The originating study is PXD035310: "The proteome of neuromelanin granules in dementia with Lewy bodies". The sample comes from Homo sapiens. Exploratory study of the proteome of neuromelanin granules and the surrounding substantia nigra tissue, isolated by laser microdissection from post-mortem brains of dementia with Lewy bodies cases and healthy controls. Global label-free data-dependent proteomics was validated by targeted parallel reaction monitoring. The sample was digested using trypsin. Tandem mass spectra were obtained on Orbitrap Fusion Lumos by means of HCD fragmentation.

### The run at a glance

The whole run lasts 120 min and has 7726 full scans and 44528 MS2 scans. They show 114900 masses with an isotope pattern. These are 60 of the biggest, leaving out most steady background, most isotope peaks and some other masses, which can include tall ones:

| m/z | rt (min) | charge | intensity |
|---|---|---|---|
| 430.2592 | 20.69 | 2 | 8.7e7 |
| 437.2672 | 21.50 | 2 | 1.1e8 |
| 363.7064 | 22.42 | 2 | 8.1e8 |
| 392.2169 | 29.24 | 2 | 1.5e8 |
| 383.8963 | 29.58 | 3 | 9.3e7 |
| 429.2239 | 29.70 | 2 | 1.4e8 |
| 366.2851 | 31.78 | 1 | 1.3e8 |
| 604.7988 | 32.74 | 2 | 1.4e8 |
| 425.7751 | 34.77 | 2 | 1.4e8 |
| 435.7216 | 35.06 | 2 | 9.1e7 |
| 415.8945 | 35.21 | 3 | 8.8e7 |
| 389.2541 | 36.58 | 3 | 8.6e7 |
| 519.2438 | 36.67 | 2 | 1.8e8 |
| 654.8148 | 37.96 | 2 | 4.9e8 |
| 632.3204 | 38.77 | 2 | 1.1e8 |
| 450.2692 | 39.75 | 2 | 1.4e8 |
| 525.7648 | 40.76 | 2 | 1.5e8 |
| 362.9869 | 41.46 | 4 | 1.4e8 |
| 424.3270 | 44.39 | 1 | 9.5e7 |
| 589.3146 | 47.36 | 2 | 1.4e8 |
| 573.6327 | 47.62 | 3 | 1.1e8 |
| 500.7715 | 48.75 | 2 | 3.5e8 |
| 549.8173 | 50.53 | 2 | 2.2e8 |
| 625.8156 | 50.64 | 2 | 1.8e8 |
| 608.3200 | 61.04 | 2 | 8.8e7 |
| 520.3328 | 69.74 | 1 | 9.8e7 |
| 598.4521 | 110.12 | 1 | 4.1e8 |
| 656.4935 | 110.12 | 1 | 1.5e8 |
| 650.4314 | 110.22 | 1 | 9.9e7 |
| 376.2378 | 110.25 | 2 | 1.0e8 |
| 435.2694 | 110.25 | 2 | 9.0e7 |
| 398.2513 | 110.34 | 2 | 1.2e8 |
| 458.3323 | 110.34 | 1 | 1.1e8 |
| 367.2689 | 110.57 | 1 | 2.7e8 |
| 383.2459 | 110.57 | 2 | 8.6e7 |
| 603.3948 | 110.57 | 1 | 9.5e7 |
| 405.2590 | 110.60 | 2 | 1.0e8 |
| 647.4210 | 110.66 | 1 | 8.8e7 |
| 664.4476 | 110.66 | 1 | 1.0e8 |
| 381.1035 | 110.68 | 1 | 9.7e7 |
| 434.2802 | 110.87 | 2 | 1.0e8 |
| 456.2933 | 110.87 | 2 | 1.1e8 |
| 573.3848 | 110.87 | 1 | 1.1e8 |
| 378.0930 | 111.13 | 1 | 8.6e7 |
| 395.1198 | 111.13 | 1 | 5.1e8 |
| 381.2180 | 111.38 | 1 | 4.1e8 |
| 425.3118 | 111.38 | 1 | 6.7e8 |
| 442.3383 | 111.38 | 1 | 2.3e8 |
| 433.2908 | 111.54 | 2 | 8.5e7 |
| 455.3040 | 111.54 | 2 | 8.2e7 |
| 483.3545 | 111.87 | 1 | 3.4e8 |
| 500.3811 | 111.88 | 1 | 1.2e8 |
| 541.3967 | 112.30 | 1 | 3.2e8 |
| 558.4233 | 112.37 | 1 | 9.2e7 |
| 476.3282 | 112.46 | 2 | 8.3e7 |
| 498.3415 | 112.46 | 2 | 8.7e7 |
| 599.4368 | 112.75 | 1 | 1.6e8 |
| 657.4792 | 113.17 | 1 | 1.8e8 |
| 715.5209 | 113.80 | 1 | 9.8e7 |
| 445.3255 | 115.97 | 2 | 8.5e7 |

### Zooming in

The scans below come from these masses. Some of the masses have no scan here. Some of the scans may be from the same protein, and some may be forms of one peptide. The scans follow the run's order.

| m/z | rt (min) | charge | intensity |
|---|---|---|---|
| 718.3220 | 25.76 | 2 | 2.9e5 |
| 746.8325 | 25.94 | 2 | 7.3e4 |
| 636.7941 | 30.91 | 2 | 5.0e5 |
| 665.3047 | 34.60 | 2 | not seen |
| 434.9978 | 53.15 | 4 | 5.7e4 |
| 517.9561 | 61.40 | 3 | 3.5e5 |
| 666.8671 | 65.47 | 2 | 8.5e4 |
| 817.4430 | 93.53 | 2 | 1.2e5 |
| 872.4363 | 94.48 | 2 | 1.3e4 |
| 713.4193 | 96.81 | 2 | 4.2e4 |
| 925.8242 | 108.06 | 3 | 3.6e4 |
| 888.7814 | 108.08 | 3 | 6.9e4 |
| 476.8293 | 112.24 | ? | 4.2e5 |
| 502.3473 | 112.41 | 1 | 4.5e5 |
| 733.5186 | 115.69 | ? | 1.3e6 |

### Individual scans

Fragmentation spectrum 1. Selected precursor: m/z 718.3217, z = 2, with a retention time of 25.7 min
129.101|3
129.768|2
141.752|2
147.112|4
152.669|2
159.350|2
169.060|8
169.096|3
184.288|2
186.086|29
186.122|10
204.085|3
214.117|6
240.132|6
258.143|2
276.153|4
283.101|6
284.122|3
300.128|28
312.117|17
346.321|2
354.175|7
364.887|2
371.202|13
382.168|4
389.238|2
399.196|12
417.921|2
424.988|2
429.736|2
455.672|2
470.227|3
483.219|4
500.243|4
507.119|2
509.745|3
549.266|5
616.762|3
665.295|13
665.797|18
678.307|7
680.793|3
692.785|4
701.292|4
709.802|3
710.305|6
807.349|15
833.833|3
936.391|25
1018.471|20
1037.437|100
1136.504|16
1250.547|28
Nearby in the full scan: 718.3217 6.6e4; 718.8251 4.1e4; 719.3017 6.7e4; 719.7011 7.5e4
Interpretation: GQNVTEEEC(+57.02)LEK (firm)
Source protein: Glycolipid transfer protein (GLTP, Q9NZD2)
Annotated peaks: 147.112 [y1]; 276.153 [y2]; 389.238 [y3]; 549.266 [y4]; 678.307 [y5]; 807.349 [y6]; 936.391 [y7]; 1037.437 [y8]; 1136.504 [y9]; 1250.547 [y10]; 186.086 [b2]; 300.128 [b3]; 399.196 [b4]; 500.243 [b5]; 129.101 [y1-H2O]; 258.143 [y2-H2O]; 169.060 [b2-NH3]; 283.101 [b3-NH3]; 382.168 [b4-NH3]; 483.219 [b5-NH3]; 371.202 [a4]; 709.802 [precursor-NH3^2]; 186.122 [int(NV-CO)]; 214.117 [int(NV)]

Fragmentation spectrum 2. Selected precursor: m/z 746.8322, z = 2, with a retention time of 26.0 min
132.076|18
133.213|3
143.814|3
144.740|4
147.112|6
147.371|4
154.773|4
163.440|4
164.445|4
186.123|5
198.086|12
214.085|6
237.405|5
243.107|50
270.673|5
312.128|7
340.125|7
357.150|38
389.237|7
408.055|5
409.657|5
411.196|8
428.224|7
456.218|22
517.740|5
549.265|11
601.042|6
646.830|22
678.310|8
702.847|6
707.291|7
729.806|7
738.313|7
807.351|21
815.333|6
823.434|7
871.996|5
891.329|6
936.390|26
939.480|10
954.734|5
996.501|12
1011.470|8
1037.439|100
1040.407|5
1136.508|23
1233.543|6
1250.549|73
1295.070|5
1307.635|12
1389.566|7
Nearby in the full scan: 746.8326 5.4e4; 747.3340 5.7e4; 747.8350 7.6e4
Relative to scan 1, the neutral mass is about 57.02 Da heavier. Shared peaks include scan 1's y3, y4, y5, y6, y7, y8, y9 and y10. Moved by the same mass: scan 1's b2 to 243.107, b3 to 357.150, b4 to 456.218.
Interpretation: (+57.02)-GQNVTEEEC(+57.02)LEK (fair)
Source protein: Glycolipid transfer protein (GLTP, Q9NZD2), if the peptide is right
Annotated peaks: 147.112 [y1]; 389.237 [y3]; 549.265 [y4]; 678.310 [y5]; 807.351 [y6]; 936.390 [y7]; 1037.439 [y8]; 1136.508 [y9]; 1250.549 [y10]; 243.107 [b2]; 357.150 [b3]; 456.218 [b4]; 340.125 [b3-NH3]; 428.224 [a4]; 738.313 [precursor-NH3^2]

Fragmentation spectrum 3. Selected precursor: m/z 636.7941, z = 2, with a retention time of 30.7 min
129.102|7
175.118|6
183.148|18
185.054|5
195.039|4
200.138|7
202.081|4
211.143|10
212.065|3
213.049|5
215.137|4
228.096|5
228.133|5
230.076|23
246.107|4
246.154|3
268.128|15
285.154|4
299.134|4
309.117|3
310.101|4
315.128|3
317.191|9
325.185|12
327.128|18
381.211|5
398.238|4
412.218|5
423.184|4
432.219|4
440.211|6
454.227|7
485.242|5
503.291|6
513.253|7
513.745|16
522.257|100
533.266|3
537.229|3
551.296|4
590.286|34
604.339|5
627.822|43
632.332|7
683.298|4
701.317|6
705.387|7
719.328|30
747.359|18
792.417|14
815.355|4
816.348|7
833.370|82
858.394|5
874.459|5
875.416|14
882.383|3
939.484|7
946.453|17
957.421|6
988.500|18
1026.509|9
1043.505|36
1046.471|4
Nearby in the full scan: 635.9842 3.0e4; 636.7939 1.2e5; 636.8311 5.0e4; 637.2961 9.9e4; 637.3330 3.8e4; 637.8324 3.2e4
Interpretation: DNPLNEGTDAAR (firm)
Source protein: Synaptogyrin-1 (SYNGR1, O43759)
Annotated peaks: 175.118 [y1]; 246.154 [y2]; 317.191 [y3]; 432.219 [y4]; 533.266 [y5]; 590.286 [y6]; 719.328 [y7]; 833.370 [y8]; 946.453 [y9]; 1043.505 [y10]; 522.257 [y10^2]; 230.076 [b2]; 327.128 [b3]; 440.211 [b4]; 683.298 [b6]; 701.317 [y7-H2O]; 815.355 [y8-H2O]; 816.348 [y8-NH3]; 513.253 [y10-H2O^2]; 513.745 [y10-NH3^2]; 212.065 [b2-H2O]; 213.049 [b2-NH3]; 309.117 [b3-H2O]; 310.101 [b3-NH3]; 423.184 [b4-NH3]; 537.229 [b5-NH3]; 202.081 [a2]; 299.134 [a3]; 412.218 [a4]; 183.148 [int(PL-CO)]; 200.138 [int(LN-CO)]; 211.143 [int(PL)]; 228.133 [int(LN)]; 325.185 [int(NPL)]; 454.227 [int(PLNE)]
Further peaks fit a co-eluting peptide: SSASFSTTAVSAR (2+, m/z 636.31): 246.107 [b3]; 503.291 [y5]; 604.339 [y6]; 705.387 [y7]; 792.417 [y8]; 939.484 [y9]; 1026.509 [y10]

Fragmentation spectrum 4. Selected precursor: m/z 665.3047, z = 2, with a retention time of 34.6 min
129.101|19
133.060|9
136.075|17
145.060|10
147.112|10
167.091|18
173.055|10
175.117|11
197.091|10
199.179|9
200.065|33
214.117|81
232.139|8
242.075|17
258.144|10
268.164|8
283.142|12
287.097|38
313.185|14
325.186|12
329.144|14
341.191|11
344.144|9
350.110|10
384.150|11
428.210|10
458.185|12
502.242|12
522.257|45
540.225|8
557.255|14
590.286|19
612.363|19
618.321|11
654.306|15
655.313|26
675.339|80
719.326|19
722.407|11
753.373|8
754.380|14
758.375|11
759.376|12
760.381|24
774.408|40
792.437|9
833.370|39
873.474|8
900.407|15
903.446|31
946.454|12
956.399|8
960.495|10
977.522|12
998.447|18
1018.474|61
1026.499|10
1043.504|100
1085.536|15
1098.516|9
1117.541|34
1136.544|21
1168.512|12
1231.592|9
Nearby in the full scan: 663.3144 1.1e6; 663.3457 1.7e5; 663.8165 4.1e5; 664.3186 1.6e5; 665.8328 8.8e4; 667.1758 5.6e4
Relative to scan 3, this peptide measures about 57.02 Da heavier. The peaks in common include that scan's y1, y6, y7, y8, y9, y10 and y10^2. Shifted by that mass: scan 3's b2 to 287.097, b3 to 384.150.
Interpretation: (+57.02)-DNPLNEGTDAAR (good); alternatively D(+57.02)NPLNEGTDAAR (speculative)
Source protein: Synaptogyrin-1 (SYNGR1, O43759)
Annotated peaks (top candidate): 175.117 [y1]; 590.286 [y6]; 719.326 [y7]; 833.370 [y8]; 946.454 [y9]; 1043.504 [y10]; 522.257 [y10^2]; 173.055 [b1]; 287.097 [b2]; 384.150 [b3]; 145.060 [a1]; 325.186 [int(NPL)]

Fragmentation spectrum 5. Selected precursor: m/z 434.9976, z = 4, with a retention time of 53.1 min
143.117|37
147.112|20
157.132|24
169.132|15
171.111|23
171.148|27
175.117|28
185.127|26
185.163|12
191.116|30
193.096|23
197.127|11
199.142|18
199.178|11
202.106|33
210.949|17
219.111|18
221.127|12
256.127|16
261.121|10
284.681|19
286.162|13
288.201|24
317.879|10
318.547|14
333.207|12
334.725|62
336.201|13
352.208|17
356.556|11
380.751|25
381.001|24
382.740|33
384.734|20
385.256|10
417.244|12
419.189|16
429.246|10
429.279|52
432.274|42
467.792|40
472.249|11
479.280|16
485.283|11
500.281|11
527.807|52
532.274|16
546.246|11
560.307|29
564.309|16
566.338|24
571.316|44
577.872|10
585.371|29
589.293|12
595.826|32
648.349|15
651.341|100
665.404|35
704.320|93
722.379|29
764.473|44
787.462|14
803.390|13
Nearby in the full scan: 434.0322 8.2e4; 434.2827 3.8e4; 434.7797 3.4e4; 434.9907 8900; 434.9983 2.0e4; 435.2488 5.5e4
Interpretation: (+57.02)-TPYLGDVAVVVHPGKK (fair)
Source protein: Dihydropyrimidinase-related protein 5 (DPYSL5, Q9BPU6), if the peptide is right
Annotated peaks: 147.112 [y1]; 429.279 [y4]; 566.338 [y5]; 665.404 [y6]; 333.207 [y6^2]; 764.473 [y7]; 382.740 [y7^2]; 432.274 [y8^2]; 467.792 [y9^2]; 256.127 [b2]; 419.189 [b3]; 532.274 [b4]; 589.293 [b5]; 704.320 [b6]; 803.390 [b7]; 336.201 [int(VVH)]

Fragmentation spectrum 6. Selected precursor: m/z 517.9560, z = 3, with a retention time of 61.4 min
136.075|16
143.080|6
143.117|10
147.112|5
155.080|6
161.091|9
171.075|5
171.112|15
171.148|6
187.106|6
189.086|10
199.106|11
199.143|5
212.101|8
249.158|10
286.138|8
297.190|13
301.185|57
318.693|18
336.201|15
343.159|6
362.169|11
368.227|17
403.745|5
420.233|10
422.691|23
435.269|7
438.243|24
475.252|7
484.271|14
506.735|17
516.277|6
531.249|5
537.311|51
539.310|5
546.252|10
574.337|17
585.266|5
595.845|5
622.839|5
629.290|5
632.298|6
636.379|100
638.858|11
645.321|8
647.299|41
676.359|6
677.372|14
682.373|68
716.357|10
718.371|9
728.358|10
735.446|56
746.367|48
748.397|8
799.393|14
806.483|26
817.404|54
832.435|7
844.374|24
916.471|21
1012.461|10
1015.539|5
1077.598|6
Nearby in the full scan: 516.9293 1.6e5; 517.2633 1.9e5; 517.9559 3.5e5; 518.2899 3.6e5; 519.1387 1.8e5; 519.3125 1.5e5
Interpretation: TPYLGDVAVVVHPGK (firm)
Source protein: Dihydropyrimidinase-related protein 5 (DPYSL5, Q9BPU6)
Annotated peaks: 147.112 [y1]; 301.185 [y3]; 438.243 [y4]; 537.311 [y5]; 636.379 [y6]; 318.693 [y6^2]; 735.446 [y7]; 368.227 [y7^2]; 806.483 [y8]; 403.745 [y8^2]; 1077.598 [y11]; 595.845 [y12^2]; 677.372 [y13^2]; 484.271 [y14^3]; 199.106 [b2]; 362.169 [b3]; 475.252 [b4]; 647.299 [b6]; 746.367 [b7]; 817.404 [b8]; 916.471 [b9]; 1015.539 [b10]; 187.106 [y2-NH3]; 420.233 [y4-H2O]; 629.290 [b6-H2O]; 728.358 [b7-H2O]; 799.393 [b8-H2O]; 171.112 [a2]; 718.371 [a7]; 155.080 [int(PG)]; 171.148 [int(VV-CO)]; 199.143 [int(VV)]; 286.138 [int(LGD)]; 336.201 [int(VVH)]; 343.159 [int(GDVA)]; 435.269 [int(VVVH)]; 546.252 [int(PYLGD)]; 645.321 [int(PYLGDV)]; 136.075 [imm Y]

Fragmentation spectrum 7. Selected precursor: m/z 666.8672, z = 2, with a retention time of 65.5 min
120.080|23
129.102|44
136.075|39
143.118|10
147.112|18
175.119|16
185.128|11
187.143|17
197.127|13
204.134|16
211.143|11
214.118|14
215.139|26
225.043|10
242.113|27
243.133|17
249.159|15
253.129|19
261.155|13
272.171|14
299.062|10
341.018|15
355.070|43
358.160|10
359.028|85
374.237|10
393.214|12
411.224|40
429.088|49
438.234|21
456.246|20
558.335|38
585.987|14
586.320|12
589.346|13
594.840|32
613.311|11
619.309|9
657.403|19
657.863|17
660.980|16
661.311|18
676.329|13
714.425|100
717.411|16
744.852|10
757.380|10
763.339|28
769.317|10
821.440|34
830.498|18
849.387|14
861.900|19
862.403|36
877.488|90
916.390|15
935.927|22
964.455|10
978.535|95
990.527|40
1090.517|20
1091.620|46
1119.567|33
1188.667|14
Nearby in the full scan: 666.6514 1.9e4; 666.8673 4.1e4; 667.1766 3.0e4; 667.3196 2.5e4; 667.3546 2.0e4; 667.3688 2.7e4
Interpretation: (+57.02)-SPLTYGVGVLNR (good)
Source protein: Heat shock 70 kDa protein 12A (HSPA12A, O43301) (or a close relative)
Annotated peaks: 175.119 [y1]; 558.335 [y5]; 657.403 [y6]; 714.425 [y7]; 877.488 [y8]; 978.535 [y9]; 1091.620 [y10]; 1188.667 [y11]; 594.840 [y11^2]; 242.113 [b2]; 456.246 [b4]; 619.309 [b5]; 676.329 [b6]; 438.234 [b4-H2O]; 757.380 [b7-H2O]; 214.118 [a2]; 657.863 [precursor-H2O^2]; 187.143 [int(LT-CO)]; 197.127 [int(LT-H2O)]; 211.143 [int(PL)]; 215.139 [int(LT)]; 136.075 [imm Y]

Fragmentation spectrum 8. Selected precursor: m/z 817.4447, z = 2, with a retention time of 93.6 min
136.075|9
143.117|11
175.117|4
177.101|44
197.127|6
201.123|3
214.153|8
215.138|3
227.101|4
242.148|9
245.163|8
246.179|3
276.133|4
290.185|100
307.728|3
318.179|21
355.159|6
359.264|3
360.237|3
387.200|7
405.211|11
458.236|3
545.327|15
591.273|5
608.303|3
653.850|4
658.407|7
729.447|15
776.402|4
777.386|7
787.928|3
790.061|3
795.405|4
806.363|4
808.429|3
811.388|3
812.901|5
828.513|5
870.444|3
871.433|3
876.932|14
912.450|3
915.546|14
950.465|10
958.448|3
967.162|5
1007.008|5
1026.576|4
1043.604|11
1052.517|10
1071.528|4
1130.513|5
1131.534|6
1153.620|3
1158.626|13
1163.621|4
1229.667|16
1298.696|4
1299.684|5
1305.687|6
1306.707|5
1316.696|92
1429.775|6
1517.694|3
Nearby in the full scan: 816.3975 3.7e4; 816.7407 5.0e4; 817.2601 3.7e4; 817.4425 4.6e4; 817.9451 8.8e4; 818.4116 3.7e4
Interpretation: (+57.02)-FISADQSVALGELVK (fair)
Source protein: Heat shock 70 kDa protein 12A (HSPA12A, O43301), if the peptide is right
Annotated peaks: 246.179 [y2]; 359.264 [y3]; 545.327 [y5]; 658.407 [y6]; 729.447 [y7]; 828.513 [y8]; 915.546 [y9]; 1043.604 [y10]; 1158.626 [y11]; 1229.667 [y12]; 1316.696 [y13]; 1429.775 [y14]; 318.179 [b2]; 405.211 [b3]; 591.273 [b5]; 806.363 [b7]; 1026.576 [y10-NH3]; 1298.696 [y13-H2O]; 387.200 [b3-H2O]; 458.236 [b4-H2O]; 958.448 [b9-H2O]; 177.101 [a1]; 290.185 [a2]; 808.429 [precursor-H2O^2]; 201.123 [int(IS)]; 242.148 [int(ALG)]

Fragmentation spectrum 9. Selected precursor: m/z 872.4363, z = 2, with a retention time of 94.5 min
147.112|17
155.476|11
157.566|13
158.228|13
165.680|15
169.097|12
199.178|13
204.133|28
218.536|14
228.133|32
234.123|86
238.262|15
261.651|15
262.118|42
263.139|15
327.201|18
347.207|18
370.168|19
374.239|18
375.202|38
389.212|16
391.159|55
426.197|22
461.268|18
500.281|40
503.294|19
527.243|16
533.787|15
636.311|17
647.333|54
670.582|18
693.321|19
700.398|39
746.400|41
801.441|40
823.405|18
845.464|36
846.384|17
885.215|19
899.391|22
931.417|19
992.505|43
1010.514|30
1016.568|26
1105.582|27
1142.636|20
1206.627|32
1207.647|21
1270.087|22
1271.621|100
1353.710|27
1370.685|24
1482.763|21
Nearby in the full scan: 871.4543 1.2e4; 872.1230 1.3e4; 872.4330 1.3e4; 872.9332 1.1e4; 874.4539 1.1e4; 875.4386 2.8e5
Interpretation: (+57.02)-GFEFTLM(+15.99)VVGESGLGK (fair)
Source protein: Septin-7 (SEPTIN7, Q16181) (or a close relative), if the peptide is right
Annotated peaks: 147.112 [y1]; 204.133 [y2]; 374.239 [y4]; 461.268 [y5]; 647.333 [y7]; 746.400 [y8]; 845.464 [y9]; 992.505 [y10]; 1105.582 [y11]; 1206.627 [y12]; 1353.710 [y13]; 1482.763 [y14]; 262.118 [b2]; 391.159 [b3]; 899.391 [b7]; 1142.636 [y12-CH4SO]; 234.123 [a2]; 228.133 [int(GLG)]

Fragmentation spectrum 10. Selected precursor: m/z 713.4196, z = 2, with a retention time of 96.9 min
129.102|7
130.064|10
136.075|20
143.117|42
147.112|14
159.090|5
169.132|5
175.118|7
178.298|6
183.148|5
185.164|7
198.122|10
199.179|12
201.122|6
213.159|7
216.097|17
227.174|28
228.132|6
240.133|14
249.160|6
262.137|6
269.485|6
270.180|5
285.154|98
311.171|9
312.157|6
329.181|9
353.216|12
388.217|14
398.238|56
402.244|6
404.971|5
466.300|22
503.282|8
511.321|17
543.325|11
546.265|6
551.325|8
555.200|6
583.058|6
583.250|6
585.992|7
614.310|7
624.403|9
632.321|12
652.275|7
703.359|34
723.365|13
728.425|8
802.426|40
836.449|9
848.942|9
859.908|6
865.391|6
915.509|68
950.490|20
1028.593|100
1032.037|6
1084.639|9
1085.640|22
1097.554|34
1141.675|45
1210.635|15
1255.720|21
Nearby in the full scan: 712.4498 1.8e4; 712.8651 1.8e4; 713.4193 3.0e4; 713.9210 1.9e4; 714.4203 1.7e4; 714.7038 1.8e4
Interpretation: (+57.02)-LNIIIVAEGAIDK (good)
Source protein: ATP-dependent 6-phosphofructokinase, muscle type (PFKM, P08237)
Annotated peaks: 147.112 [y1]; 262.137 [y2]; 503.282 [y5]; 632.321 [y6]; 703.359 [y7]; 802.426 [y8]; 915.509 [y9]; 1028.593 [y10]; 1141.675 [y11]; 1255.720 [y12]; 285.154 [b2]; 398.238 [b3]; 511.321 [b4]; 624.403 [b5]; 129.102 [y1-H2O]; 614.310 [y6-H2O]; 143.117 [a1]; 185.164 [int(IV-CO)]; 199.179 [int(II-CO)]; 213.159 [int(IV)]; 227.174 [int(II)]; 228.132 [int(NI)]

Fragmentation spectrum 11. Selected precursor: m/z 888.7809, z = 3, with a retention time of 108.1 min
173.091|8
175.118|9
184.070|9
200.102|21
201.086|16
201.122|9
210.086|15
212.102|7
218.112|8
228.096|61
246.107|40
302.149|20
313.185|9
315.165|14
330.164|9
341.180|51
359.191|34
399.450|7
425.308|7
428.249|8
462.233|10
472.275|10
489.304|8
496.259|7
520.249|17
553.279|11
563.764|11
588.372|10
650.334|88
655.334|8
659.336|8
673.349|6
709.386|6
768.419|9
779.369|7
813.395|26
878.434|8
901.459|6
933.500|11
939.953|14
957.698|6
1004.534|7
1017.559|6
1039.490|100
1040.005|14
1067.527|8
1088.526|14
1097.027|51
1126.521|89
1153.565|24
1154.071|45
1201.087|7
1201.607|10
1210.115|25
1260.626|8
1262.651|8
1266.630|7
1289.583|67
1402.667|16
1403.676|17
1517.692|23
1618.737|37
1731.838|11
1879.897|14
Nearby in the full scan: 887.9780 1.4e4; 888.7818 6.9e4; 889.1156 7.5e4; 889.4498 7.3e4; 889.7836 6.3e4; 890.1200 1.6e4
Interpretation: (+57.02)-STLINSLFLTDLYSPEYPGPSHR (good)
Source protein: Septin-7 (SEPTIN7, Q16181)
Annotated peaks: 175.118 [y1]; 496.259 [y4]; 553.279 [y5]; 650.334 [y6]; 813.395 [y7]; 1039.490 [y9]; 520.249 [y9^2]; 1126.521 [y10]; 563.764 [y10^2]; 1289.583 [y11]; 1402.667 [y12]; 1517.692 [y13]; 1618.737 [y14]; 1731.838 [y15]; 939.953 [y16^2]; 1040.005 [y18^2]; 1097.027 [y19^2]; 1153.565 [y20^2]; 1210.115 [y21^2]; 1260.626 [y22^2]; 246.107 [b2]; 359.191 [b3]; 472.275 [b4]; 673.349 [b6]; 933.500 [b8]; 1262.651 [b11]; 1201.607 [y21-NH3^2]; 228.096 [b2-H2O]; 341.180 [b3-H2O]; 655.334 [b6-H2O]; 768.419 [b7-H2O]; 218.112 [a2]; 201.122 [int(SL)]; 315.165 [int(INS)]; 330.164 [int(LTD)]; 428.249 [int(LINS)]; 462.233 [int(NSLF)]; 1154.071 [y20^2 isotope]; 1403.676 [y12 isotope]

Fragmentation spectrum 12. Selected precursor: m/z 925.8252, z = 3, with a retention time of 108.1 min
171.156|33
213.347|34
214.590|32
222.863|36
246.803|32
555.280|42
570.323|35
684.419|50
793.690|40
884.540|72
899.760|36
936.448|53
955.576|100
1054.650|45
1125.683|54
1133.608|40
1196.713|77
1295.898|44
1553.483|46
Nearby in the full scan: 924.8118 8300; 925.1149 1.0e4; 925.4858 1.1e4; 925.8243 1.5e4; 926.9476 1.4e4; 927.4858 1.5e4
Interpretation: ASFAHSFVSGC(+57.02)VAGSIAAVAVTPLDVLK picked at isotope +1 (tentative)
Source protein: Mitochondrial glutamate carrier 2 (SLC25A18, Q9H1K4), if the peptide is right
Annotated peaks: 684.419 [y6]; 884.540 [y8]; 955.576 [y9]; 1054.650 [y10]; 1125.683 [y11]; 1196.713 [y12]

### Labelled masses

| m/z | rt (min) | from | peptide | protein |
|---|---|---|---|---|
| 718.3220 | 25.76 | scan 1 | GQNVTEEEC(+57.02)LEK | GLTP |
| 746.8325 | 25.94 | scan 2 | (+57.02)-GQNVTEEEC(+57.02)LEK (uncertain) | GLTP, if the peptide is right |
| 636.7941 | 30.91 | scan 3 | DNPLNEGTDAAR | SYNGR1 |
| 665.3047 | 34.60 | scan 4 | (+57.02)-DNPLNEGTDAAR (site uncertain) | SYNGR1 |
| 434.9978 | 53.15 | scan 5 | (+57.02)-TPYLGDVAVVVHPGKK (uncertain) | DPYSL5, if the peptide is right |
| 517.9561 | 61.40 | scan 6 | TPYLGDVAVVVHPGK | DPYSL5 |
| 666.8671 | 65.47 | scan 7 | (+57.02)-SPLTYGVGVLNR | HSPA12A (or a close relative) |
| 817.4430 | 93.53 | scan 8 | (+57.02)-FISADQSVALGELVK (uncertain) | HSPA12A, if the peptide is right |
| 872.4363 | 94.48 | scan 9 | (+57.02)-GFEFTLM(+15.99)VVGESGLGK (uncertain) | SEPTIN7 (or a close relative), if the peptide is right |
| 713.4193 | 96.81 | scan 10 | (+57.02)-LNIIIVAEGAIDK | PFKM |
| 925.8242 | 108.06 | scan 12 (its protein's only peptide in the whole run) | ASFAHSFVSGC(+57.02)VAGSIAAVAVTPLDVLK picked at isotope +1 (uncertain) | SLC25A18, if the peptide is right (rests on one peptide) |
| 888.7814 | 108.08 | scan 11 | (+57.02)-STLINSLFLTDLYSPEYPGPSHR | SEPTIN7 |
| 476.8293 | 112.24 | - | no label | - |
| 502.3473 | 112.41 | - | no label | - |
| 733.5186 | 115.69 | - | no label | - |